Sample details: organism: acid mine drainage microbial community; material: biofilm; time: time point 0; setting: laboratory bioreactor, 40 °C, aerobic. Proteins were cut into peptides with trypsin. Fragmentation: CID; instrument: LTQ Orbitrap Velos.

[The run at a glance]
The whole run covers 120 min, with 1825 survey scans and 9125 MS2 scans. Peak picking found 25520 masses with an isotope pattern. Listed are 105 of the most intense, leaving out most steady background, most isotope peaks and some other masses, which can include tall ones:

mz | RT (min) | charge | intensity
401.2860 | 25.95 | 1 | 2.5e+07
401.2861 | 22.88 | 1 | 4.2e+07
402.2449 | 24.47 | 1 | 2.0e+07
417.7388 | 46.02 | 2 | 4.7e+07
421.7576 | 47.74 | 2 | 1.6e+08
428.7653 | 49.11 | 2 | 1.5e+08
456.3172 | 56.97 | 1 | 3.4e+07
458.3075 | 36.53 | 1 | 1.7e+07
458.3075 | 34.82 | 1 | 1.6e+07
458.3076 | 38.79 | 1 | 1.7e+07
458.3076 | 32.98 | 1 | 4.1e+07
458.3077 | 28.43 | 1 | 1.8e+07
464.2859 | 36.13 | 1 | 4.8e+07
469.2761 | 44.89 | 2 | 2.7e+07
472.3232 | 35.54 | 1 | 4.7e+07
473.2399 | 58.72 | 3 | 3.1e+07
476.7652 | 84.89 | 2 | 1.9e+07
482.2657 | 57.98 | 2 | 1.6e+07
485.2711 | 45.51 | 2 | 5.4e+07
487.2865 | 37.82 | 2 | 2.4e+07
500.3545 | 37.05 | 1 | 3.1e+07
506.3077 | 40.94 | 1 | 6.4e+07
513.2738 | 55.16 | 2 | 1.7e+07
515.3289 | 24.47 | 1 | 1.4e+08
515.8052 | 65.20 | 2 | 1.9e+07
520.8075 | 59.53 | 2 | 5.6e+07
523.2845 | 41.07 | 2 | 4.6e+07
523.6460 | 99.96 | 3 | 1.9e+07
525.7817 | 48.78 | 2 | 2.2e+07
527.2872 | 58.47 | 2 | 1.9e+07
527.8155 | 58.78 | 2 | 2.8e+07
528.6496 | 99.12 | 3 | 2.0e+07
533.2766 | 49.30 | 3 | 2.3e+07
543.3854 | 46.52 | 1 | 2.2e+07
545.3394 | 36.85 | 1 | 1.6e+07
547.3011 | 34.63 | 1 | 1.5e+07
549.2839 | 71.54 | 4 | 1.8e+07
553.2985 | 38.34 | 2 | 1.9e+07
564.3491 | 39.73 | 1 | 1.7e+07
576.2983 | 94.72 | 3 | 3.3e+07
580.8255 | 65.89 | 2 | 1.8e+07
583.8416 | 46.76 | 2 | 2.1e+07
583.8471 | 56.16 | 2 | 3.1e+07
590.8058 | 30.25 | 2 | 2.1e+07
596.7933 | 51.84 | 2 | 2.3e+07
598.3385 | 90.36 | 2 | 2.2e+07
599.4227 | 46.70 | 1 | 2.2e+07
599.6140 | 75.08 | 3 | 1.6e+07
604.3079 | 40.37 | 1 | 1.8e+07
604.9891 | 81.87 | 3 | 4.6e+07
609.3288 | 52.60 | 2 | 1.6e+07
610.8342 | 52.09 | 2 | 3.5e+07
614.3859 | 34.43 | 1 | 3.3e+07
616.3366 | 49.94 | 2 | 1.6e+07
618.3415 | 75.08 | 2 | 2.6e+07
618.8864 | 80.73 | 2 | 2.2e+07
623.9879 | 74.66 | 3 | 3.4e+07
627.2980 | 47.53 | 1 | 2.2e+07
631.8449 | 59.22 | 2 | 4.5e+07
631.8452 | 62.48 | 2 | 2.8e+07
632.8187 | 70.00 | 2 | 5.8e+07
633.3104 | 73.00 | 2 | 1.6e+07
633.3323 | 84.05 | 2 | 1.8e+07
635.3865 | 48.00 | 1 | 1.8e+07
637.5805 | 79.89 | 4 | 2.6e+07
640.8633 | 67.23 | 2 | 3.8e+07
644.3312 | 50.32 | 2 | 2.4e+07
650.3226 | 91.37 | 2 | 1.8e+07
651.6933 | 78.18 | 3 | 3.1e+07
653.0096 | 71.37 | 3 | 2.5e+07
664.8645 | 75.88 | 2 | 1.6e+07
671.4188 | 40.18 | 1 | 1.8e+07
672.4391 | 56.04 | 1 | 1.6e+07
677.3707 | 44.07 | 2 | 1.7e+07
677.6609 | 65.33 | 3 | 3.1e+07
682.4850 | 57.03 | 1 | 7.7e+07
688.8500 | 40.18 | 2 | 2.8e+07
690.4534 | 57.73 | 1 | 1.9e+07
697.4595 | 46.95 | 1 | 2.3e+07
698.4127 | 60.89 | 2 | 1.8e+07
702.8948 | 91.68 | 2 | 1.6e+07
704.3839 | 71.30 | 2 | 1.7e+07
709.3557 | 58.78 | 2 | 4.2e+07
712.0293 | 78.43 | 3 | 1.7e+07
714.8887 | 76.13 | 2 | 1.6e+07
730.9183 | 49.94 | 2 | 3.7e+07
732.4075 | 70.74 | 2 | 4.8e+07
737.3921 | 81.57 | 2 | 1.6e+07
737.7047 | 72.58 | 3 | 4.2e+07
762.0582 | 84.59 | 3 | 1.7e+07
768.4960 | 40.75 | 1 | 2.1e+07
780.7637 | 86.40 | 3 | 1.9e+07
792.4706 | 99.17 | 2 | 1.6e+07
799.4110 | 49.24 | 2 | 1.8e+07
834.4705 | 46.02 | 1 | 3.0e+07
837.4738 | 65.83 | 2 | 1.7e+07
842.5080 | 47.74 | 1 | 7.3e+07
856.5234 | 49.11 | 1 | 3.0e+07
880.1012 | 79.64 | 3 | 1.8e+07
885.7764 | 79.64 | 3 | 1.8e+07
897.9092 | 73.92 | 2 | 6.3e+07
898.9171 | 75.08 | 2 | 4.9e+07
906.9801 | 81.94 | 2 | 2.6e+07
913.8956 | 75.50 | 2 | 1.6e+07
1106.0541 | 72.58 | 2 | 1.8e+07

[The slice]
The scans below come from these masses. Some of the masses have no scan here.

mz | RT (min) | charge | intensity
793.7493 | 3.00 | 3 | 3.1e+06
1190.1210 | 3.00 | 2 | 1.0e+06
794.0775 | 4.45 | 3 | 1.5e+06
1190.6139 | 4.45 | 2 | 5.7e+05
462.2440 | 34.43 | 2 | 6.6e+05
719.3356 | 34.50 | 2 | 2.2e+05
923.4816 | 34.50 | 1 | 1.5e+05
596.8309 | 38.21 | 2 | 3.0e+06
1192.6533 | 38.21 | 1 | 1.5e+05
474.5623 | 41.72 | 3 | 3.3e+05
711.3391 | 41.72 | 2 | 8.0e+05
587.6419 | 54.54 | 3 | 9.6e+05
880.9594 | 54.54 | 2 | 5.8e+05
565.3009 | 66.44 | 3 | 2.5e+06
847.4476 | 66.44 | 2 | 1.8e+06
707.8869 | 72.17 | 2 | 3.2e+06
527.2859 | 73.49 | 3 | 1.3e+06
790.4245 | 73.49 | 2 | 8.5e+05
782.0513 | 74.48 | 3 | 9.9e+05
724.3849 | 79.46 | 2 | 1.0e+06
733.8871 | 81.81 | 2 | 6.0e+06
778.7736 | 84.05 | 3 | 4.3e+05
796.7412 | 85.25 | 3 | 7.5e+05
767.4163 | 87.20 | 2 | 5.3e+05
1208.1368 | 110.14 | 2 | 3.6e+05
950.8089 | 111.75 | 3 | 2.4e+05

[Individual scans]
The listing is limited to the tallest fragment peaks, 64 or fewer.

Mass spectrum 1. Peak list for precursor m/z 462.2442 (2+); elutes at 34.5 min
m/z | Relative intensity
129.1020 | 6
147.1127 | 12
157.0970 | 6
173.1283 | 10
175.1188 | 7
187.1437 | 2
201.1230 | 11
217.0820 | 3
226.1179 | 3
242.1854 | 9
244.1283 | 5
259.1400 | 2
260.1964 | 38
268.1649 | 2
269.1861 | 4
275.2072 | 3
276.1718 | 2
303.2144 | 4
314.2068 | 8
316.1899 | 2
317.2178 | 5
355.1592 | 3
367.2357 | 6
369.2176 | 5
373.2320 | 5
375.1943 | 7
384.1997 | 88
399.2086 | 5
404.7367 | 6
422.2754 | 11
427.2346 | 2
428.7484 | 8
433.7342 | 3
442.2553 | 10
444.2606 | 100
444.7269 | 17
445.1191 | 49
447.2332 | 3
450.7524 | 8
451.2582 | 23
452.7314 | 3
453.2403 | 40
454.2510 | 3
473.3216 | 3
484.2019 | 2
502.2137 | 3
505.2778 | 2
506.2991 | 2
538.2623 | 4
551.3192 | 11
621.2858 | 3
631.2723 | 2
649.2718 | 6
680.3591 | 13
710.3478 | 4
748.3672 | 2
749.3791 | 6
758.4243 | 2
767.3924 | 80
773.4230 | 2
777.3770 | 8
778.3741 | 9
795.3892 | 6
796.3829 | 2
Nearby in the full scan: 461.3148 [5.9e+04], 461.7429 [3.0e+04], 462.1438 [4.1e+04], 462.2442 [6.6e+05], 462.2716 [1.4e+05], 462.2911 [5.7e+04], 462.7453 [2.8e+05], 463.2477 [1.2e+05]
Ion assignments:
* 147.1127 = y1 +K
* 275.2072 = y2 +K
* 422.2754 = y3 +F
* 551.3192 = y4 +Q(+0.98)
* 680.3591 = y5 +E
* 767.3924 = y6 +S
* 384.1997 = y6++
* 433.7342 = y7++ +V
* 157.0970 = b2 +GV
* 244.1283 = b3 +S
* 502.2137 = b5 +EQ(+0.98)
* 777.3770 = b7 +FK
* 749.3791 = y6-H2O
* 375.1943 = y6-H2O++
* 226.1179 = b3-H2O
* 355.1592 = b4-H2O
* 484.2019 = b5-H2O
* 631.2723 = b6-H2O
* 129.1020 = a2
* 453.2403 = precursor-H2O++
* 217.0820 = internal-SE
* 276.1718 = internal-FK
Best match: GVSEQ(+0.98)FKK [very high]

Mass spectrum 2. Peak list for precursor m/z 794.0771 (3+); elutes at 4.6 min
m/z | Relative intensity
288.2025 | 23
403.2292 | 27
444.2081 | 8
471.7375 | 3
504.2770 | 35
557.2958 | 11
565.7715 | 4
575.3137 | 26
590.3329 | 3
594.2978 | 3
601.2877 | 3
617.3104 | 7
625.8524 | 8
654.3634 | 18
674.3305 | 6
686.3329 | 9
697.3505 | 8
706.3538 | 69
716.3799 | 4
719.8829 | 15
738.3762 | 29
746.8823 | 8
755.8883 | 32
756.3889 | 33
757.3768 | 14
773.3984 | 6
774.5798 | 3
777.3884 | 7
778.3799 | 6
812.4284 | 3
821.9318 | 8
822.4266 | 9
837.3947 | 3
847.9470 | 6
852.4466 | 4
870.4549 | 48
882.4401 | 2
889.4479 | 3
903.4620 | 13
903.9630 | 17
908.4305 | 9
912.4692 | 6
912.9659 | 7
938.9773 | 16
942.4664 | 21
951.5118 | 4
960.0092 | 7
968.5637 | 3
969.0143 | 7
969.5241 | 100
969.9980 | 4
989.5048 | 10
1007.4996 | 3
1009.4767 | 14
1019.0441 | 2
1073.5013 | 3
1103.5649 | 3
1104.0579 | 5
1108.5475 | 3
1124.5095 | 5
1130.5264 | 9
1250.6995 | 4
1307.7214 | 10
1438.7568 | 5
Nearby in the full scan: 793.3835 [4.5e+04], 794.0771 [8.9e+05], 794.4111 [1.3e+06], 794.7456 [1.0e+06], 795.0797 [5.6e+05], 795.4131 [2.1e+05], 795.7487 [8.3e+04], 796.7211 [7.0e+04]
Ion assignments:
* 288.2025 = y2 +LR
* 403.2292 = y3 +D
* 504.2770 = y4 +T
* 575.3137 = y5 +A
* 738.3762 = y6 +Y
* 942.4664 = y8 +FG
* 471.7375 = y8++
* 1073.5013 = y9 +M
* 1130.5264 = y10 +G
* 565.7715 = y10++
* 601.2877 = y11++ +A
* 706.3538 = y13++ +PL
* 755.8883 = y14++ +V
* 812.4284 = y15++ +L
* 847.9470 = y16++ +A
* 912.4692 = y17++ +E
* 969.0143 = y18++ +I
* 444.2081 = b5
* 557.2958 = b6 +I
* 686.3329 = b7 +E
* 757.3768 = b8 +A
* 870.4549 = b9 +L
* 969.5241 = b10 +V
* 1250.6995 = b13 +PLA
* 1307.7214 = b14 +G
* 1438.7568 = b15 +M
* 777.3884 = y7-H2O
* 697.3505 = y13-H2O++
* 746.8823 = y14-H2O++
* 903.4620 = y17-H2O++
* 903.9630 = y17-NH3++
* 960.0092 = y18-H2O++
* 852.4466 = b9-H2O
* 951.5118 = b10-H2O
* 617.3104 = internal-PLAGMF
* 756.3889 = y14++ 13C
* 912.9659 = y17++ 13C
Best match: SGAQ(+0.98)VIEALVPLAGMFGYATDLR [high]

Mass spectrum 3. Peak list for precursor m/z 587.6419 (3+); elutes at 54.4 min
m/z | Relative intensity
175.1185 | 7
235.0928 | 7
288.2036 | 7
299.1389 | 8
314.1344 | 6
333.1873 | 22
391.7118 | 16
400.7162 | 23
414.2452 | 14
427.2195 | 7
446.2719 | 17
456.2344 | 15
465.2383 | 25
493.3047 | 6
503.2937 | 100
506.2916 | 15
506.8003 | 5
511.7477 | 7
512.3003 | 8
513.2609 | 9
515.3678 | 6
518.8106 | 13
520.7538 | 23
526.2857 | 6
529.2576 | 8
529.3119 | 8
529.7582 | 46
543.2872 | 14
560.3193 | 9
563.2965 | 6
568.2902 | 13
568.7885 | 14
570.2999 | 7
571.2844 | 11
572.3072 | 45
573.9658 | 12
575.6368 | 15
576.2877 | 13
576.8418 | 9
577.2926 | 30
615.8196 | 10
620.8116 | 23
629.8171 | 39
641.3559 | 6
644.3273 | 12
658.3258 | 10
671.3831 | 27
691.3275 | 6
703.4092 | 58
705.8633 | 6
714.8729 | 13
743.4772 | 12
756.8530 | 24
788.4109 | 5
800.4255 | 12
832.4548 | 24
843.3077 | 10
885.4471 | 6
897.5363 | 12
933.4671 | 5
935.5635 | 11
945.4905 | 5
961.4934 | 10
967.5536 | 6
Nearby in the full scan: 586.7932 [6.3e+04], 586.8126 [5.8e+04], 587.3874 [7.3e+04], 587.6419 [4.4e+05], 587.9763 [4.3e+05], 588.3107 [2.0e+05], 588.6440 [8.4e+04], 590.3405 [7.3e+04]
Ion assignments:
* 175.1185 = y1 +R
* 333.1873 = y3 +SA
* 446.2719 = y4 +L
* 503.2937 = y5 +G
* 703.4092 = y7 +LS
* 832.4548 = y8 +E
* 961.4934 = y9 +E
* 414.2452 = b4
* 543.2872 = b5 +E
* 671.3831 = b6 +K
* 800.4255 = b7 +E
* 400.7162 = b7++
* 465.2383 = b8++ +E
* 529.7582 = b9++ +E
* 629.8171 = b11++ +LS
* 658.3258 = b12++ +G
* 714.8729 = b13++ +L
* 391.7118 = b7-H2O++
* 456.2344 = b8-H2O++
* 520.7538 = b9-H2O++
* 577.2926 = b10-H2O++
* 620.8116 = b11-H2O++
* 705.8633 = b13-H2O++
Best match: SGLREKEEELSGLSAR [very high]

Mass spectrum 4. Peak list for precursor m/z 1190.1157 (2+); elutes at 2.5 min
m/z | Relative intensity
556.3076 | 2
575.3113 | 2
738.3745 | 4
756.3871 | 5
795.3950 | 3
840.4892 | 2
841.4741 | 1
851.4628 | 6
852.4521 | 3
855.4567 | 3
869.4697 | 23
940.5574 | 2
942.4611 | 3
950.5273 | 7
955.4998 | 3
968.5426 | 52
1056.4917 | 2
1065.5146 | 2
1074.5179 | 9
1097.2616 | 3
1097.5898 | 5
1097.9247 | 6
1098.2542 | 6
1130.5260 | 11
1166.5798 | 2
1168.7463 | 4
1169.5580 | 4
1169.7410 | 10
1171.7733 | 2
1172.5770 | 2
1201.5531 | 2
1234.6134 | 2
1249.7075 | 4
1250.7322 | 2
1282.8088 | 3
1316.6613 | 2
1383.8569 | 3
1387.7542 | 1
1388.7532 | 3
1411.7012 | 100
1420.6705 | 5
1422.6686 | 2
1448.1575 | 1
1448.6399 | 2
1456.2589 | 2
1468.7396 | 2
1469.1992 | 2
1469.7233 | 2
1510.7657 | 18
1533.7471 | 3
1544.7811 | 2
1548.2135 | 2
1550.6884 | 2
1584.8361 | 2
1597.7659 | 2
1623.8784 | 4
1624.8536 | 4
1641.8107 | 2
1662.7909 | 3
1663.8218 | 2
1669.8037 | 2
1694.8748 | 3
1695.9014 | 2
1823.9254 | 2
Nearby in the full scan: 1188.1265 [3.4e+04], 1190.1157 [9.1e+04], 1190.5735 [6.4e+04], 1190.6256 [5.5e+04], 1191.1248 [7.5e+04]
Compared with scan 2, the neutral mass is about 0.99 Da lighter. Recurring here: that scan's y5, y6, y8 and y10. Shifted by that mass: scan 2's b6 to 556.3076, b8 to 756.3871, b9 to 869.4697, b10 to 968.5426, b13 to 1249.7075.
Ion assignments:
* 575.3113 = y5
* 738.3745 = y6 +Y
* 795.3950 = y7 +G
* 942.4611 = y8 +F
* 1130.5260 = y10 +GM
* 1201.5531 = y11 +A
* 1411.7012 = y13 +PL
* 1510.7657 = y14 +V
* 1694.8748 = y16 +AL
* 1823.9254 = y17 +E
* 556.3076 = b6
* 756.3871 = b8 +EA
* 869.4697 = b9 +L
* 968.5426 = b10 +V
* 1249.7075 = b13 +PLA
* 1584.8361 = b16 +GMF
* 851.4628 = b9-H2O
* 950.5273 = b10-H2O
* 841.4741 = a9
Best match: SGAQVIEALVPLAGMFGYATDLR [very high]

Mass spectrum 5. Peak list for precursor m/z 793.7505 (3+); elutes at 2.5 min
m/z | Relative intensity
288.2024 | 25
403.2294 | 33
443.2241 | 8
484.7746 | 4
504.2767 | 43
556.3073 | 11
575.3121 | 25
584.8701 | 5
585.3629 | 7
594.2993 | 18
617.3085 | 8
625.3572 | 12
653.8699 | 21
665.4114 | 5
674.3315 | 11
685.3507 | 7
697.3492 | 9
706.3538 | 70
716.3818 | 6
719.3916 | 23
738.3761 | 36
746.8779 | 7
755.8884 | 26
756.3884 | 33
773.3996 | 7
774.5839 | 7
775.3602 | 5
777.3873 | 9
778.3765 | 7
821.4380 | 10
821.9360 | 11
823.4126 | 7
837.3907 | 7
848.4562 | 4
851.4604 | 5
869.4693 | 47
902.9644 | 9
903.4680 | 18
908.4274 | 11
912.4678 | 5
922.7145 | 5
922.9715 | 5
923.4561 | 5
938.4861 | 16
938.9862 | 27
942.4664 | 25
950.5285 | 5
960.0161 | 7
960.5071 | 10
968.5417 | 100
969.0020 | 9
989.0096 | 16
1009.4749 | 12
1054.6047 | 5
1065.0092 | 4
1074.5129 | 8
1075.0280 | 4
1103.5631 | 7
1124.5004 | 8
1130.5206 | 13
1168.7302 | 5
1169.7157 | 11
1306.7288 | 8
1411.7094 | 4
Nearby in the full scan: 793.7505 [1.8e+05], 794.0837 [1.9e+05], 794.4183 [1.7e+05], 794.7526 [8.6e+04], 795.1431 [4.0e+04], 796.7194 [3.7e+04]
The same neutral mass as scan 4, at another charge and at about the same time. Recurring here: scan 4's b8, b9, b10, y5, y6, y8, y10 and y13.
Ion assignments:
* 288.2024 = y2 +LR
* 403.2294 = y3 +D
* 504.2767 = y4 +T
* 575.3121 = y5 +A
* 738.3761 = y6 +Y
* 942.4664 = y8 +FG
* 1130.5206 = y10 +GM
* 1411.7094 = y13 +PLA
* 706.3538 = y13++
* 755.8884 = y14++ +V
* 912.4678 = y17++ +EAL
* 443.2241 = b5
* 556.3073 = b6 +I
* 685.3507 = b7 +E
* 756.3884 = b8 +A
* 869.4693 = b9 +L
* 968.5417 = b10 +V
* 1306.7288 = b14
* 777.3873 = y7-H2O
* 778.3765 = y7-NH3
* 697.3492 = y13-H2O++
* 746.8779 = y14-H2O++
* 903.4680 = y17-H2O++
* 960.5071 = y18-NH3++
* 851.4604 = b9-H2O
* 950.5285 = b10-H2O
* 617.3085 = internal-PLAGMF
Best match: SGAQVIEALVPLAGMFGYATDLR [very high]

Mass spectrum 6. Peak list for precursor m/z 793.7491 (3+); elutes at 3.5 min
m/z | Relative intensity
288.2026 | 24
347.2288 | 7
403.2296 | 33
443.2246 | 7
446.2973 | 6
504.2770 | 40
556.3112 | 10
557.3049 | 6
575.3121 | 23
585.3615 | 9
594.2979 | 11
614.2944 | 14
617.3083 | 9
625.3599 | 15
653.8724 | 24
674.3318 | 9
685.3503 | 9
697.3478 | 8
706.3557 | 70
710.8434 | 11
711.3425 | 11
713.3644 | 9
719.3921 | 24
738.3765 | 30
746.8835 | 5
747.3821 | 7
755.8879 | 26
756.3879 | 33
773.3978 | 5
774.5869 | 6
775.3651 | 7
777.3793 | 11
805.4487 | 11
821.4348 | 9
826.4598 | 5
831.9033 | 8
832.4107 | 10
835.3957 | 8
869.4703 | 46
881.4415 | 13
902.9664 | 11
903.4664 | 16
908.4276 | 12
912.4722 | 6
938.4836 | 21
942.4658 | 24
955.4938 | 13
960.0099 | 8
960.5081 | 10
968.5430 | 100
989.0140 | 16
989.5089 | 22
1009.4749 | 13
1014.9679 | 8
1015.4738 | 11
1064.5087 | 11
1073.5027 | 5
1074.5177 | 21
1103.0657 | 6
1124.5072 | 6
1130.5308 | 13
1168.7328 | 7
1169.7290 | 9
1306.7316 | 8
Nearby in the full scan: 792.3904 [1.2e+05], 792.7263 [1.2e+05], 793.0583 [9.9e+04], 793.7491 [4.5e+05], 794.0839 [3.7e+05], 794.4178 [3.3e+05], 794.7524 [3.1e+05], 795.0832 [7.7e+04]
The same precursor as scan 5. The peaks in common include that scan's y4, y5, y6, y8, y10, y13++, y14++ and y17++.
Ion assignments:
* 288.2026 = y2 +LR
* 403.2296 = y3 +D
* 504.2770 = y4 +T
* 575.3121 = y5 +A
* 738.3765 = y6 +Y
* 942.4658 = y8 +FG
* 1073.5027 = y9 +M
* 1130.5308 = y10 +G
* 706.3557 = y13++ +PLA
* 755.8879 = y14++ +V
* 912.4722 = y17++ +EAL
* 443.2246 = b5
* 556.3112 = b6 +I
* 685.3503 = b7 +E
* 756.3879 = b8 +A
* 869.4703 = b9 +L
* 968.5430 = b10 +V
* 1306.7316 = b14
* 557.3049 = y5-H2O
* 697.3478 = y13-H2O++
* 746.8835 = y14-H2O++
* 747.3821 = y14-NH3++
* 903.4664 = y17-H2O++
* 960.0099 = y18-H2O++
* 960.5081 = y18-NH3++
* 617.3083 = internal-PLAGMF
Best match: SGAQVIEALVPLAGMFGYATDLR [very high]

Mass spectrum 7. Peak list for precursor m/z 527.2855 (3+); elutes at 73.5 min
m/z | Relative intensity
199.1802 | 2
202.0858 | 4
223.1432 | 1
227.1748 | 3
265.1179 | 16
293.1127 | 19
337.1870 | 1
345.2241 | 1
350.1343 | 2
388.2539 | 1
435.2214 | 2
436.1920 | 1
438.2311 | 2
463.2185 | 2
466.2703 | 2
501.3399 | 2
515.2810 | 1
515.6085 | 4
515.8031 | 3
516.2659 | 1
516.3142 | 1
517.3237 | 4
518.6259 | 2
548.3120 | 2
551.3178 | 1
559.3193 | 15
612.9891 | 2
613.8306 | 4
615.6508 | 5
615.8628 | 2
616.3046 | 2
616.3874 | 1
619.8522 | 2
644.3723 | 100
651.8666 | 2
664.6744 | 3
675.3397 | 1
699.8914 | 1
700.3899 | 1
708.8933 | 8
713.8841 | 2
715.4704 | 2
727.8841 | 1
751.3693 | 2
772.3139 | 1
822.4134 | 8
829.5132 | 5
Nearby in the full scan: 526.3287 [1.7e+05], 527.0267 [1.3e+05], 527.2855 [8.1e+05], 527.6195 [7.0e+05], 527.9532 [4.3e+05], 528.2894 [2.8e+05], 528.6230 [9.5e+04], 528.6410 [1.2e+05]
Ion assignments:
* 466.2703 = y8++
* 515.8031 = y9++ +V
* 559.3193 = y10++ +S
* 615.8628 = y11++ +L
* 644.3723 = y12++ +G
* 708.8933 = y13++ +E
* 293.1127 = b2 +YE
* 350.1343 = b3 +G
* 463.2185 = b4 +L
* 699.8914 = y13-H2O++
* 265.1179 = a2
* 435.2214 = a4
* 700.3899 = y13-H2O++ 13C
Best match: YEGLSVSALTN(+0.98)LRR [moderate]

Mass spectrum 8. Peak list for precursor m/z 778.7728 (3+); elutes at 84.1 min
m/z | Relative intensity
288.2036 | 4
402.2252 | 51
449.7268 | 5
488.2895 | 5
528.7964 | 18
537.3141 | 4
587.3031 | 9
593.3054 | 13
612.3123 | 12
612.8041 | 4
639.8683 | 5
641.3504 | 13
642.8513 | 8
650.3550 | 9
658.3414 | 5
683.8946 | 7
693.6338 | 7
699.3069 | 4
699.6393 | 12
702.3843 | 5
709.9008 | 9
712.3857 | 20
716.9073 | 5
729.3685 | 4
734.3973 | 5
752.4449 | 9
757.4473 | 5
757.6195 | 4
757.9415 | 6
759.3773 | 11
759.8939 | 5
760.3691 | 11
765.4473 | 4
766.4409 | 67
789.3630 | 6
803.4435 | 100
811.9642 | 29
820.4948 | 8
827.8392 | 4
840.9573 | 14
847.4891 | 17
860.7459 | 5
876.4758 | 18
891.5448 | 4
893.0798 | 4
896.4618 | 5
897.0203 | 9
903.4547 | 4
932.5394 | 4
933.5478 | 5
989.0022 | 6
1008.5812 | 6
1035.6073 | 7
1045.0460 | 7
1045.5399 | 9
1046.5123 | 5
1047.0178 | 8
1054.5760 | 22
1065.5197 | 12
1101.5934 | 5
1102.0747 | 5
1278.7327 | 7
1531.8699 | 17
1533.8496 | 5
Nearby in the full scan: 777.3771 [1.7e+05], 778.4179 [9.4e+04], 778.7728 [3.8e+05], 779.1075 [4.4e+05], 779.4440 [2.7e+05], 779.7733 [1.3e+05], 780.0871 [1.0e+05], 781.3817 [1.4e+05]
Ion assignments:
* 593.3054 = y5
* 803.4435 = y7 +PI
* 402.2252 = y7++
* 528.7964 = y10++ +PGV
* 650.3550 = y12++ +KD
* 811.9642 = y15++ +PLI
* 847.4891 = y16++ +A
* 897.0203 = y17++ +V
* 932.5394 = y18++ +A
* 1054.5760 = y20++ +DQ(+0.98)
* 641.3504 = b6
* 712.3857 = b7 +A
* 1035.6073 = b10 +PLI
* 1278.7327 = b12 +KD
* 639.8683 = b12++
* 716.9073 = b14++ +PG
* 1531.8699 = b15 +V
* 766.4409 = b15++
Best match: IIDQ(+0.98)AVAPLIKDPGVPISTVMR [high]

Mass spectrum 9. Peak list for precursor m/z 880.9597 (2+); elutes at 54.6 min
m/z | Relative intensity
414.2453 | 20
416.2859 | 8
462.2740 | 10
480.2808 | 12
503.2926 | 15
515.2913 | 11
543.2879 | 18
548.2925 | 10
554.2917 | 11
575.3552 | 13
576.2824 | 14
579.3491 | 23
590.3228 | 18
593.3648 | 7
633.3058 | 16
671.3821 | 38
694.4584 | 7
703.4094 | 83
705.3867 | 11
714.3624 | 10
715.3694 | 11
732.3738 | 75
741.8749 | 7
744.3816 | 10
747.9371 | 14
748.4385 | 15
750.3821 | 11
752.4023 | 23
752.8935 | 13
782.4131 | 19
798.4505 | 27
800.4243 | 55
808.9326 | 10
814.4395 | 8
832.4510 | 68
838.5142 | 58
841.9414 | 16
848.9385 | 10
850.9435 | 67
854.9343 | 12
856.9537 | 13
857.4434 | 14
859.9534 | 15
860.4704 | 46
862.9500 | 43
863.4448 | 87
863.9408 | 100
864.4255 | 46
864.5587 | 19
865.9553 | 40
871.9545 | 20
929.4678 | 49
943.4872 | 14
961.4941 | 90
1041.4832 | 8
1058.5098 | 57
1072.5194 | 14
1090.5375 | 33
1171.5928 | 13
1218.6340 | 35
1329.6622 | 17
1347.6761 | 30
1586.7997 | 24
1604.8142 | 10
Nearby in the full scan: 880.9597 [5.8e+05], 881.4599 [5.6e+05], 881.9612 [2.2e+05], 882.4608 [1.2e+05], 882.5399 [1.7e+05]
Same neutral mass as scan 3, in a different charge state and at about the same time. Recurring here: that scan's b4, b5, b6, b7, y5, y7, y8 and y9.
Ion assignments:
* 503.2926 = y5
* 590.3228 = y6 +S
* 703.4094 = y7 +L
* 832.4510 = y8 +E
* 961.4941 = y9 +E
* 1090.5375 = y10 +E
* 1218.6340 = y11 +K
* 1347.6761 = y12 +E
* 808.9326 = y14++ +LR
* 414.2453 = b4
* 543.2879 = b5 +E
* 671.3821 = b6 +K
* 800.4243 = b7 +E
* 929.4678 = b8 +E
* 1058.5098 = b9 +E
* 1171.5928 = b10 +L
* 1586.7997 = b15
* 814.4395 = y8-H2O
* 943.4872 = y9-H2O
* 1072.5194 = y10-H2O
* 1329.6622 = y12-H2O
* 782.4131 = b7-H2O
* 1041.4832 = b9-NH3
* 515.2913 = a5
* 871.9545 = precursor-H2O++
Best match: SGLREKEEELSGLSAR [very high]

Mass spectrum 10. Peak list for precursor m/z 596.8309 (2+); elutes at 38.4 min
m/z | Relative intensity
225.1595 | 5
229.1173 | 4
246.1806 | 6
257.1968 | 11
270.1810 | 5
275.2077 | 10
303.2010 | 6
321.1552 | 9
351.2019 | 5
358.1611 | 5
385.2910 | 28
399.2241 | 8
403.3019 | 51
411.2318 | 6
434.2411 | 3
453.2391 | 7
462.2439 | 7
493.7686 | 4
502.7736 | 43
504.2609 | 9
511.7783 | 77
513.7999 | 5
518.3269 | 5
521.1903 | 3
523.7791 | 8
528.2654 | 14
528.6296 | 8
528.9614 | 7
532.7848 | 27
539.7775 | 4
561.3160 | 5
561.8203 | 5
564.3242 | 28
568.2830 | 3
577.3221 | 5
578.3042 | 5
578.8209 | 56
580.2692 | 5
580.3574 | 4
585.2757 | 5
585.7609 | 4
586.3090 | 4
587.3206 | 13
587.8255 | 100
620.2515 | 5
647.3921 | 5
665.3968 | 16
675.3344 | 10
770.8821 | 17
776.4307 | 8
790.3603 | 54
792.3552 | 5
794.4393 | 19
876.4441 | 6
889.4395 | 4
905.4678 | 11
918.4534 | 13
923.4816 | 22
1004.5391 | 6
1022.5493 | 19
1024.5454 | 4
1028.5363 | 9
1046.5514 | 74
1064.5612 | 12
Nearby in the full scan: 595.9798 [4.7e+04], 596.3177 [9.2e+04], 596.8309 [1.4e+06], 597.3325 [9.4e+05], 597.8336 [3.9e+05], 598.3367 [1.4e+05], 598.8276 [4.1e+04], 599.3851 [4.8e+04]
Ion assignments:
* 275.2077 = y2 +KK
* 403.3019 = y3 +K
* 518.3269 = y4 +D
* 665.3968 = y5 +F
* 794.4393 = y6 +E
* 923.4816 = y7 +E
* 462.2439 = y7++
* 1022.5493 = y8 +V
* 511.7783 = y8++
* 561.3160 = y9++ +V
* 270.1810 = b3 +AVV
* 399.2241 = b4 +E
* 528.2654 = b5 +E
* 675.3344 = b6 +F
* 790.3603 = b7 +D
* 918.4534 = b8 +K
* 1046.5514 = b9 +K
* 523.7791 = b9++
* 257.1968 = y2-H2O
* 385.2910 = y3-H2O
* 647.3921 = y5-H2O
* 776.4307 = y6-H2O
* 905.4678 = y7-H2O
* 453.2391 = y7-H2O++
* 1004.5391 = y8-H2O
* 502.7736 = y8-H2O++
* 1028.5363 = b9-H2O
* 587.8255 = precursor-H2O++
* 229.1173 = internal-VE
* 358.1611 = internal-VEE
* 521.1903 = internal-EEFD
* 561.8203 = y9++ 13C
Best match: AVVEEFDKKK [very high]

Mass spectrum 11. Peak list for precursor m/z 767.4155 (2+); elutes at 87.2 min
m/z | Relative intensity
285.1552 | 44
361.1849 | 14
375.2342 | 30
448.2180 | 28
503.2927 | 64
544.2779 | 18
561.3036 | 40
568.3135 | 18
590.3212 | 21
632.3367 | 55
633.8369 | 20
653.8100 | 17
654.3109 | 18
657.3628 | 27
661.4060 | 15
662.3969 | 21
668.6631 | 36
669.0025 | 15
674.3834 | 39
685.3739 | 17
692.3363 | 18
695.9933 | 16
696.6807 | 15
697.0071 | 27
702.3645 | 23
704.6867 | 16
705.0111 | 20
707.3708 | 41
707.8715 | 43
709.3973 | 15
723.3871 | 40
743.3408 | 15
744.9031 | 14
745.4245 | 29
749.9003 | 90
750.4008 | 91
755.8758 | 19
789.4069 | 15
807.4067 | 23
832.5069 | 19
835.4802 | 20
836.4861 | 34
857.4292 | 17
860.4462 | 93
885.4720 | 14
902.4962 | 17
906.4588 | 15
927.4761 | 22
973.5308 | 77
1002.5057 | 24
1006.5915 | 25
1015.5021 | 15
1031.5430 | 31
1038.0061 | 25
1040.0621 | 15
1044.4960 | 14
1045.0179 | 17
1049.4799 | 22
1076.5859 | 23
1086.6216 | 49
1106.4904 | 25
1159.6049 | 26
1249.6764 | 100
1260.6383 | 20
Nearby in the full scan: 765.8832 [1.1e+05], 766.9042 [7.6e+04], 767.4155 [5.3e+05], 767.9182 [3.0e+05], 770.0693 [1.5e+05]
Ion assignments:
* 375.2342 = y3 +TVR
* 503.2927 = y4 +Q
* 632.3367 = y5 +Q(+0.98)
* 745.4245 = y6 +L
* 860.4462 = y7 +D
* 973.5308 = y8 +L
* 1086.6216 = y9 +I
* 1249.6764 = y10 +Y
* 285.1552 = b3 +NGI
* 448.2180 = b4 +Y
* 561.3036 = b5 +I
* 674.3834 = b6 +L
* 789.4069 = b7 +D
* 902.4962 = b8 +L
* 1031.5430 = b9 +Q(+0.98)
* 1159.6049 = b10 +Q
* 1260.6383 = b11 +T
* 544.2779 = b5-NH3
* 657.3628 = b6-NH3
* 885.4720 = b8-NH3
Best match: NGIYILDLQ(+0.98)QTVR [very high]

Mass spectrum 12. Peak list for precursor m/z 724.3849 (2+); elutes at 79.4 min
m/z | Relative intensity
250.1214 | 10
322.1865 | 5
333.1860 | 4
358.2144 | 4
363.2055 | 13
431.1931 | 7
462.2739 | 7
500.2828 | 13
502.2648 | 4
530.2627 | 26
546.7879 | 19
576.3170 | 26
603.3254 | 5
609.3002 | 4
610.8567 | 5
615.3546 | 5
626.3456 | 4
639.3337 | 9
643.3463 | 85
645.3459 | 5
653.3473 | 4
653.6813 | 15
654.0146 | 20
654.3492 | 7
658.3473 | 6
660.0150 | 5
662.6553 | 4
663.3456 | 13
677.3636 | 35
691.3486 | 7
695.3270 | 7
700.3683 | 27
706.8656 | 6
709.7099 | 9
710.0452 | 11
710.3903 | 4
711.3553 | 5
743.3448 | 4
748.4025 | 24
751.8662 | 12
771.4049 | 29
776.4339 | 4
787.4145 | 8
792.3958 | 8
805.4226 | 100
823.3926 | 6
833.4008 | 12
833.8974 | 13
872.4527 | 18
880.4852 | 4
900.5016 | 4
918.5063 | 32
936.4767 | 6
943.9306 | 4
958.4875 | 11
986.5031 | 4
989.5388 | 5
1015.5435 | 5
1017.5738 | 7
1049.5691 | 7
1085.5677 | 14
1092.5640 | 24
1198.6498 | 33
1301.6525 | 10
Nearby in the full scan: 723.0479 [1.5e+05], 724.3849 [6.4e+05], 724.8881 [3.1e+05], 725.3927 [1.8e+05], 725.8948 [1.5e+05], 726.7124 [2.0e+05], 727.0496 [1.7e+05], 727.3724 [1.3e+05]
Ion assignments:
* 250.1214 = y2 +CK
* 363.2055 = y3 +L
* 462.2739 = y4 +V
* 576.3170 = y5 +N
* 677.3636 = y6 +T
* 748.4025 = y7 +A
* 805.4226 = y8 +G
* 918.5063 = y9 +L
* 1017.5738 = y10 +V
* 639.3337 = y12++ +ME
* 431.1931 = b4
* 530.2627 = b5 +V
* 643.3463 = b6 +L
* 700.3683 = b7 +G
* 771.4049 = b8 +A
* 872.4527 = b9 +T
* 986.5031 = b10 +N
* 1085.5677 = b11 +V
* 1198.6498 = b12 +L
* 1301.6525 = b13 +C
* 787.4145 = y8-H2O
* 900.5016 = y9-H2O
* 500.2828 = y10-H2O++
* 502.2648 = a5
* 615.3546 = a6
Best match: AVMEVLGATNVLCK [very high]

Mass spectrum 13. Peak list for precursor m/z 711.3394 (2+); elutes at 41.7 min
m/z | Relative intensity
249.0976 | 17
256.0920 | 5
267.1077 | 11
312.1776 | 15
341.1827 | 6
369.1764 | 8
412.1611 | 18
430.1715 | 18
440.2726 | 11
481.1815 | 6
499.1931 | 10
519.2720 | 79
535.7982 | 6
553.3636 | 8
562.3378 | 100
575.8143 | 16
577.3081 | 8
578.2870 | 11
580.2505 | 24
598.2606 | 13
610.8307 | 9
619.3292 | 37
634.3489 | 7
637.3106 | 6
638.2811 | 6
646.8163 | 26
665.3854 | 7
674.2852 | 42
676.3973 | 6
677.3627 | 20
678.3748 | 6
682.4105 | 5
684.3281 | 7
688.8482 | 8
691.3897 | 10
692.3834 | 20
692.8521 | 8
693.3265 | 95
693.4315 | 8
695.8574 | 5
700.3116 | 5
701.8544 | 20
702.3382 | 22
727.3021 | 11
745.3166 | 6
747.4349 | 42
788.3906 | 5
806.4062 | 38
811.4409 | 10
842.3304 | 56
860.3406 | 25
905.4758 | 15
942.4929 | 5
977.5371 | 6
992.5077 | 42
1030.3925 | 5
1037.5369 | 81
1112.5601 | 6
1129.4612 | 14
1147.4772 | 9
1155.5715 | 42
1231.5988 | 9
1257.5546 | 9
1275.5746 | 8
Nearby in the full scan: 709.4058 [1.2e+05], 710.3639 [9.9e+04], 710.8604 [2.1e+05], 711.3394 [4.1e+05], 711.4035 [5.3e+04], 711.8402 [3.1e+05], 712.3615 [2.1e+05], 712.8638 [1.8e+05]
Ion assignments:
* 562.3378 = y5
* 677.3627 = y6 +D
* 806.4062 = y7 +E
* 905.4758 = y8 +V
* 992.5077 = y9 +S
* 1155.5715 = y10 +Y
* 578.2870 = y10++
* 646.8163 = y11++ +H
* 267.1077 = b2 +EH
* 430.1715 = b3 +Y
* 745.3166 = b6 +SVE
* 860.3406 = b7 +D
* 1147.4772 = b10 +GMV
* 1275.5746 = b11 +K
* 638.2811 = b11++
* 788.3906 = y7-H2O
* 249.0976 = b2-H2O
* 412.1611 = b3-H2O
* 499.1931 = b4-H2O
* 598.2606 = b5-H2O
* 727.3021 = b6-H2O
* 842.3304 = b7-H2O
* 1030.3925 = b9-H2O
* 1129.4612 = b10-H2O
* 1257.5546 = b11-H2O
* 702.3382 = precursor-H2O++
Best match: EHYSVEDGMVKK [very high]

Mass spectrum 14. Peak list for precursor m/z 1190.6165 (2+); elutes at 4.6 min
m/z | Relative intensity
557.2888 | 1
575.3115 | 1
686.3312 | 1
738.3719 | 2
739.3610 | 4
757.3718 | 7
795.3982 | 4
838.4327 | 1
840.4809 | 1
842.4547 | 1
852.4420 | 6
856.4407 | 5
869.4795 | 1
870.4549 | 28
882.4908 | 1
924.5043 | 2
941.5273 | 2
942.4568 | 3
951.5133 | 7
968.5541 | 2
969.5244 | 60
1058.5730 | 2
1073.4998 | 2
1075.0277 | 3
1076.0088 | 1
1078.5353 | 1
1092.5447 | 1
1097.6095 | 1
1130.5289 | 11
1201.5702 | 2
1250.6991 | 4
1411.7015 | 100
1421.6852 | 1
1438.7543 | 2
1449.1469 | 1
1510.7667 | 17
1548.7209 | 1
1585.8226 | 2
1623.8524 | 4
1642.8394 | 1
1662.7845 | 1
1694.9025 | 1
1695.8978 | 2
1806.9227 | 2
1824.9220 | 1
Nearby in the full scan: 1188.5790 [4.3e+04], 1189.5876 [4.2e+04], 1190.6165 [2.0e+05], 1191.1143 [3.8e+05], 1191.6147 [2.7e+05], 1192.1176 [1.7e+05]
The same neutral mass as scan 2, at another charge and at about the same time. The peaks in common include scan 2's b10, b13, b15, y5, y6, y8, y9 and y10.
Ion assignments:
* 575.3115 = y5
* 738.3719 = y6 +Y
* 795.3982 = y7 +G
* 942.4568 = y8 +F
* 1073.4998 = y9 +M
* 1130.5289 = y10 +G
* 1201.5702 = y11 +A
* 1411.7015 = y13 +PL
* 1510.7667 = y14 +V
* 1623.8524 = y15 +L
* 1694.9025 = y16 +A
* 557.2888 = b6
* 686.3312 = b7 +E
* 757.3718 = b8 +A
* 870.4549 = b9 +L
* 969.5244 = b10 +V
* 1250.6991 = b13 +PLA
* 1438.7543 = b15 +GM
* 1585.8226 = b16 +F
* 1642.8394 = b17 +G
* 1806.9227 = y17-NH3
* 739.3610 = b8-H2O
* 852.4420 = b9-H2O
* 951.5133 = b10-H2O
* 842.4547 = a9
* 941.5273 = a10
* 1695.8978 = y16 13C
Best match: SGAQ(+0.98)VIEALVPLAGMFGYATDLR [high]

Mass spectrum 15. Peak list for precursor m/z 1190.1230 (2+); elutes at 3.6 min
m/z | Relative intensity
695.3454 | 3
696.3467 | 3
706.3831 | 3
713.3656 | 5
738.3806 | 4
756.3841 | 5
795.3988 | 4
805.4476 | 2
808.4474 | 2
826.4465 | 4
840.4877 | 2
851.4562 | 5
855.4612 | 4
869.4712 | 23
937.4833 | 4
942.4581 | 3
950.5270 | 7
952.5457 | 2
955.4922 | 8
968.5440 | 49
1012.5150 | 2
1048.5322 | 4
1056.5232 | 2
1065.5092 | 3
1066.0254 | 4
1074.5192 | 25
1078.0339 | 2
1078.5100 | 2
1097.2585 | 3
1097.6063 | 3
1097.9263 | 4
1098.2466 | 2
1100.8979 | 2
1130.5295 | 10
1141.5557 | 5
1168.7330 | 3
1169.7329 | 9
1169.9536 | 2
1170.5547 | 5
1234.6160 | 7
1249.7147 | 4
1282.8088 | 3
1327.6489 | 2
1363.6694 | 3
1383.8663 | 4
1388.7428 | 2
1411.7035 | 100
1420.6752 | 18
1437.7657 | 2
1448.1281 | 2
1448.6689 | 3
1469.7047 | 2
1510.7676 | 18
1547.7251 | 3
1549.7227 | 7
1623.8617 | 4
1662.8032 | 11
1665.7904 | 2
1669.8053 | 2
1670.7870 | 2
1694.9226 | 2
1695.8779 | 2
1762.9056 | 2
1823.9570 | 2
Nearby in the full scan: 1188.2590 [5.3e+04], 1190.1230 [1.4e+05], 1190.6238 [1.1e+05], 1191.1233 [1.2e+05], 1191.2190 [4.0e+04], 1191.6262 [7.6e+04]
Same neutral mass as scan 5, in a different charge state. Shared peaks include that scan's b8, b9, b10, y6, y8, y10 and y13.
Ion assignments:
* 738.3806 = y6
* 795.3988 = y7 +G
* 942.4581 = y8 +F
* 1130.5295 = y10 +GM
* 1411.7035 = y13 +PLA
* 1510.7676 = y14 +V
* 1623.8617 = y15 +L
* 1694.9226 = y16 +A
* 1823.9570 = y17 +E
* 756.3841 = b8
* 869.4712 = b9 +L
* 968.5440 = b10 +V
* 1249.7147 = b13 +PLA
* 1437.7657 = b15 +GM
* 851.4562 = b9-H2O
* 950.5270 = b10-H2O
Best match: SGAQVIEALVPLAGMFGYATDLR [high]

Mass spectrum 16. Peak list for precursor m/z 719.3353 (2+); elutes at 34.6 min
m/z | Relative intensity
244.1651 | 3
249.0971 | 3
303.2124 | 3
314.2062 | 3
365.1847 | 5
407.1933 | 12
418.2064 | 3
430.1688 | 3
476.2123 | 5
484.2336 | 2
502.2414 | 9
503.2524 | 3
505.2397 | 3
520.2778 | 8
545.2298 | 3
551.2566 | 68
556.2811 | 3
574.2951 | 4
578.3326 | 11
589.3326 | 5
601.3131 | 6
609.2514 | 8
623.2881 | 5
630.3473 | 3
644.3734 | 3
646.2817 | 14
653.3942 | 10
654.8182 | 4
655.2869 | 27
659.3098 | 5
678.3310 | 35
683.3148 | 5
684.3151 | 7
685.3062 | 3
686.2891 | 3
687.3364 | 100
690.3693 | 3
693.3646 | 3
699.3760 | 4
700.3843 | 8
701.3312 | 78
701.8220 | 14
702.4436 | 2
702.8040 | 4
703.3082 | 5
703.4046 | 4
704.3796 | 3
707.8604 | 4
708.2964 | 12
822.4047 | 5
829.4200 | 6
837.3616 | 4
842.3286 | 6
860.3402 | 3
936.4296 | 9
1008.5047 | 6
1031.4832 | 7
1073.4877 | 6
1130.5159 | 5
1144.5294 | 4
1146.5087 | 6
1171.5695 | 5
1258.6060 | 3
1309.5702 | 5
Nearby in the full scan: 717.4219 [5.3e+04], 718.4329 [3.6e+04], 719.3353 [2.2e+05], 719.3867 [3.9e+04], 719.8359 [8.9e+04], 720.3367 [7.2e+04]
Compared with scan 13, the neutral mass is about 15.99 Da heavier. Recurring here: that scan's b3 and b7. Moved by the same mass, divided by the ion's charge: scan 13's b11++ to 646.2817, y5 to 578.3326, y6 to 693.3646, y7 to 822.4047, y9 to 1008.5047.
Ion assignments:
* 578.3326 = y5
* 693.3646 = y6 +D
* 822.4047 = y7 +E
* 1008.5047 = y9 +SV
* 1171.5695 = y10 +Y
* 654.8182 = y11++ +H
* 430.1688 = b3 +EHY
* 860.3402 = b7
* 646.2817 = b11++
* 249.0971 = b2-H2O
* 842.3286 = b7-H2O
* 687.3364 = precursor-CH4SO++
Best match: EHYSVEDGM(+15.99)VKK [high]

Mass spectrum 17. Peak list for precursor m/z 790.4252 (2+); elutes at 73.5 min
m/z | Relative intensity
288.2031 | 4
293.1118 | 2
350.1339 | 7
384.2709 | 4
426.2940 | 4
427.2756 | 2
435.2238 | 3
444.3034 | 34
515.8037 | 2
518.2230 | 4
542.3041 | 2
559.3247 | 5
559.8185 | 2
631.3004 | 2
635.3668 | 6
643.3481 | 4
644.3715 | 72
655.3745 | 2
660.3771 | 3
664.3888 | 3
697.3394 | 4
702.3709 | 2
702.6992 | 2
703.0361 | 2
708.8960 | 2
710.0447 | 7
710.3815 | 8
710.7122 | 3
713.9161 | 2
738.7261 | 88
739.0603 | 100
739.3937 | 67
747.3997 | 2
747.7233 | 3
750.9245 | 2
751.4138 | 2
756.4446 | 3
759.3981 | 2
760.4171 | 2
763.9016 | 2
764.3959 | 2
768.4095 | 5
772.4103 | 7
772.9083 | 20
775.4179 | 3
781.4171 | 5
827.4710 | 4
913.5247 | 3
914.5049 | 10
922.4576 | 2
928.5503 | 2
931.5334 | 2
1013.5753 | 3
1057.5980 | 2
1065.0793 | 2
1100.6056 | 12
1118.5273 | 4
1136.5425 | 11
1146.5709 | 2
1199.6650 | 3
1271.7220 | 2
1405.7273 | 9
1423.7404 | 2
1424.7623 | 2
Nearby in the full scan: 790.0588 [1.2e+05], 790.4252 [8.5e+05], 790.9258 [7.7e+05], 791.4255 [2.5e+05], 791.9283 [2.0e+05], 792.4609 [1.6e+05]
Ion assignments:
* 444.3034 = y3 +LRR
* 559.3247 = y4 +N(+0.98)
* 660.3771 = y5 +T
* 931.5334 = y8 +SAL
* 515.8037 = y9++ +V
* 644.3715 = y12++ +GLS
* 708.8960 = y13++ +E
* 293.1118 = b2 +YE
* 350.1339 = b3 +G
* 1136.5425 = b11
* 1405.7273 = b13 +LR
* 426.2940 = y3-H2O
* 427.2756 = y3-NH3
* 542.3041 = y4-NH3
* 643.3481 = y5-NH3
* 827.4710 = y7-NH3
* 913.5247 = y8-H2O
* 914.5049 = y8-NH3
* 1013.5753 = y9-NH3
* 1100.6056 = y10-NH3
* 635.3668 = y12-H2O++
* 631.3004 = b6-H2O
* 1118.5273 = b11-H2O
* 781.4171 = precursor-H2O++
Best match: YEGLSVSALTN(+0.98)LRR [very high]

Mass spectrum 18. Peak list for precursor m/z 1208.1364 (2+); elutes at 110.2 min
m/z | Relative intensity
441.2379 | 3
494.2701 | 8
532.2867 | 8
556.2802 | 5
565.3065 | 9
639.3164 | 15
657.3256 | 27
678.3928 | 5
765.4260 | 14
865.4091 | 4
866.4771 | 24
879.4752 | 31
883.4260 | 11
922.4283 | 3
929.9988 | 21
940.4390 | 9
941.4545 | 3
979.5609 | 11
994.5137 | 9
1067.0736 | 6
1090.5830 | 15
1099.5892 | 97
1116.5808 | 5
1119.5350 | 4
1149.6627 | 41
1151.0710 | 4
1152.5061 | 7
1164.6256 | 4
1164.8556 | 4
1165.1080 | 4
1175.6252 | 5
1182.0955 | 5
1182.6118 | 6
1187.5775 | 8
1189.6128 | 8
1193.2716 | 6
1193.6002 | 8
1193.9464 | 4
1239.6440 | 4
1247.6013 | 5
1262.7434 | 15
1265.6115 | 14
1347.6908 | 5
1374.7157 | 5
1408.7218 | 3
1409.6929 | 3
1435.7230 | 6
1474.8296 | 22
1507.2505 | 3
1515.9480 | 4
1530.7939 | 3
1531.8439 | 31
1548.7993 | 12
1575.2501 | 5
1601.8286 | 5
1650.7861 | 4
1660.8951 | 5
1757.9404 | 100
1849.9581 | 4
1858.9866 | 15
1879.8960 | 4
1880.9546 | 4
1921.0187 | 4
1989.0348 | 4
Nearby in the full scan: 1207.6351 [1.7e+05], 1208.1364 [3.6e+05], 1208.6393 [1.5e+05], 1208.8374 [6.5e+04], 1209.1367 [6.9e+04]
Ion assignments: no ion series assigned
Best match: no reliable match

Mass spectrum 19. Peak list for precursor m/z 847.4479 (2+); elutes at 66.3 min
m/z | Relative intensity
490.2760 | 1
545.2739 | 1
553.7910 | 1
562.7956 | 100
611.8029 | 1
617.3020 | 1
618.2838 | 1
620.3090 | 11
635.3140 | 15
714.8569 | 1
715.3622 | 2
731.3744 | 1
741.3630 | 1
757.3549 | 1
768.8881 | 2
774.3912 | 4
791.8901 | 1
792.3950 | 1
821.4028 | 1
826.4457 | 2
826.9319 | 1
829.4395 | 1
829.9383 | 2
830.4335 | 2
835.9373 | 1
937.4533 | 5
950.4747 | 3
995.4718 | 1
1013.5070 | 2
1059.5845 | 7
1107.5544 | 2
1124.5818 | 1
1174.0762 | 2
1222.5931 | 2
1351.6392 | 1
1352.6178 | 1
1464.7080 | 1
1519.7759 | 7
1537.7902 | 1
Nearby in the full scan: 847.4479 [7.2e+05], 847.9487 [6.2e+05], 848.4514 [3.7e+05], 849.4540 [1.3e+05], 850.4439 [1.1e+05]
Ion assignments:
* 635.3140 = y5
* 1124.5818 = y9
* 562.7956 = y9++
* 620.3090 = y10++ +D
* 1059.5845 = b9
* 1519.7759 = b13
* 617.3020 = y5-H2O
* 618.2838 = y5-NH3
* 774.3912 = y6-NH3
* 937.4533 = y7-NH3
* 1107.5544 = y9-NH3
* 553.7910 = y9-H2O++
* 1222.5931 = y10-NH3
* 1464.7080 = y12-NH3
* 490.2760 = internal-GLYR
Best match: VLLEDGLYRPAYER [high]

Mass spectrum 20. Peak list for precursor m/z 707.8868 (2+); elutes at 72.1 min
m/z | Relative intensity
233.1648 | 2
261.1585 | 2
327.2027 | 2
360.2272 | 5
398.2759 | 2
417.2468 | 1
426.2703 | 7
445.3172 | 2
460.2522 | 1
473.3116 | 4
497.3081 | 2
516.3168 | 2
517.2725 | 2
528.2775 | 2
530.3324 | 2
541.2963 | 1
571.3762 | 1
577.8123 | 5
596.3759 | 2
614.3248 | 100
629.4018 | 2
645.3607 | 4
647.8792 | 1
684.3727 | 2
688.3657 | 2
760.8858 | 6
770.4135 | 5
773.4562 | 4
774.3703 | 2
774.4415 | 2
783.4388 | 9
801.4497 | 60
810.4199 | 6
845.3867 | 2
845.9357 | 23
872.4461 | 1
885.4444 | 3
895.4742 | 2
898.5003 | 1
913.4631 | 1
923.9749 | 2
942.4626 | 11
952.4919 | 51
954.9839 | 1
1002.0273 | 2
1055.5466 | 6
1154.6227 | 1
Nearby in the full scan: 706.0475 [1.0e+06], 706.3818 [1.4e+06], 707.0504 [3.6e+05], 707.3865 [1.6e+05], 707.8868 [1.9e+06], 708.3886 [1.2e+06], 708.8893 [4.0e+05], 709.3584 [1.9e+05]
Ion assignments:
* 460.2522 = y4
* 517.2725 = y5 +G
* 614.3248 = y6 +P
* 770.4135 = y8 +GV
* 885.4444 = y9 +D
* 942.4626 = y10 +G
* 1055.5466 = y11 +I
* 528.2775 = y11++
* 1154.6227 = y12 +V
* 577.8123 = y12++
* 261.1585 = b2 +FL
* 360.2272 = b3 +V
* 473.3116 = b4 +I
* 530.3324 = b5 +G
* 645.3607 = b6 +D
* 801.4497 = b8 +GV
* 898.5003 = b9 +P
* 684.3727 = b7-H2O
* 783.4388 = b8-H2O
* 233.1648 = a2
* 445.3172 = a4
* 773.4562 = a8
Best match: FLVIGDGVPGPTSR [very high]

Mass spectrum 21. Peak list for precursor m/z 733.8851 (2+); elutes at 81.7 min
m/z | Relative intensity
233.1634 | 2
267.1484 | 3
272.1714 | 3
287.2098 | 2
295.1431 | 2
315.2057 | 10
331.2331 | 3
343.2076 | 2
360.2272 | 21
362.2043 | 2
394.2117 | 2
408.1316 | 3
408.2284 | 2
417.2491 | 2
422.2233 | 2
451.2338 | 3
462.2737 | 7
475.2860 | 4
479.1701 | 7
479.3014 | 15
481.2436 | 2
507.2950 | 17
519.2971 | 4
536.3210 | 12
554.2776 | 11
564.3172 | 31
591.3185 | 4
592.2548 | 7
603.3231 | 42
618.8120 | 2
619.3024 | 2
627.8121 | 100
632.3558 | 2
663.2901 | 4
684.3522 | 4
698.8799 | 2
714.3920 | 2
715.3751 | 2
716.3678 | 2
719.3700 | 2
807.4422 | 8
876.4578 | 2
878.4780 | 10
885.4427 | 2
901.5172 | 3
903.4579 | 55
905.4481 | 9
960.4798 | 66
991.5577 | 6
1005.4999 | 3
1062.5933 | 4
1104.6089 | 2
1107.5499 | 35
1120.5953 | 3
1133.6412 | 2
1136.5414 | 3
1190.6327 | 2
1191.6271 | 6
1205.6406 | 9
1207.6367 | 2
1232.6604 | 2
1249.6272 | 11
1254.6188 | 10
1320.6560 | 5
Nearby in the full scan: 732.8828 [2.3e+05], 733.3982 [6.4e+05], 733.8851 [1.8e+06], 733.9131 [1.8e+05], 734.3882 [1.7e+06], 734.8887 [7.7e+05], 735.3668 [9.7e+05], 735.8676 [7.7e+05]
Ion assignments:
* 331.2331 = y3 +IAK
* 462.2737 = y4 +M
* 591.3185 = y5 +E
* 719.3700 = y6 +Q
* 903.4579 = y8 +PS
* 960.4798 = y9 +G
* 1107.5499 = y10 +F
* 554.2776 = y10++
* 1254.6188 = y11 +F
* 627.8121 = y11++
* 684.3522 = y12++ +L
* 360.2272 = b3 +VLF
* 507.2950 = b4 +F
* 564.3172 = b5 +G
* 876.4578 = b8 +PSQ
* 1005.4999 = b9 +E
* 1136.5414 = b10 +M
* 1249.6272 = b11 +I
* 1320.6560 = b12 +A
* 885.4427 = y8-H2O
* 618.8120 = y11-H2O++
* 619.3024 = y11-NH3++
* 479.3014 = a4
* 536.3210 = a5
* 267.1484 = internal-FF-CO
* 295.1431 = internal-FF
* 408.2284 = internal-LFF
Best match: VLFFGPSQEMIAK [very high]

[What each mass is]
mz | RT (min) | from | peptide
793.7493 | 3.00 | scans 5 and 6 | SGAQVIEALVPLAGMFGYATDLR
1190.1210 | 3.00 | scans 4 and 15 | SGAQVIEALVPLAGMFGYATDLR
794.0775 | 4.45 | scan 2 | SGAQ(+0.98)VIEALVPLAGMFGYATDLR
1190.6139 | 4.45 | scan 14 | SGAQ(+0.98)VIEALVPLAGMFGYATDLR
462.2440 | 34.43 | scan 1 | GVSEQ(+0.98)FKK
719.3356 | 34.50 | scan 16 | EHYSVEDGM(+15.99)VKK
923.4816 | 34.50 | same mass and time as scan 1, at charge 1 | GVSEQ(+0.98)FKK
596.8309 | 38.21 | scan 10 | AVVEEFDKKK
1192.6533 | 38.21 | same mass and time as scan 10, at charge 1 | AVVEEFDKKK
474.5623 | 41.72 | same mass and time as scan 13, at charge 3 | EHYSVEDGMVKK
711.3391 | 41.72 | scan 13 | EHYSVEDGMVKK
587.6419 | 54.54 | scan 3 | SGLREKEEELSGLSAR
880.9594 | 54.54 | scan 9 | SGLREKEEELSGLSAR
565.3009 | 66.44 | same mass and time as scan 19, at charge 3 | VLLEDGLYRPAYER
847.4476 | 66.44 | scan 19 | VLLEDGLYRPAYER
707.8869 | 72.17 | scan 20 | FLVIGDGVPGPTSR
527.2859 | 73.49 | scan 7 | YEGLSVSALTN(+0.98)LRR (uncertain)
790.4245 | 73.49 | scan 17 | YEGLSVSALTN(+0.98)LRR
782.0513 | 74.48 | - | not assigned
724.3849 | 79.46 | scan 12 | AVMEVLGATNVLCK
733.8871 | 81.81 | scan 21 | VLFFGPSQEMIAK
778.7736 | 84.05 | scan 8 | IIDQ(+0.98)AVAPLIKDPGVPISTVMR
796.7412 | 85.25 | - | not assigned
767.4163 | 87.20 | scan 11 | NGIYILDLQ(+0.98)QTVR
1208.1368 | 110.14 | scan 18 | not assigned
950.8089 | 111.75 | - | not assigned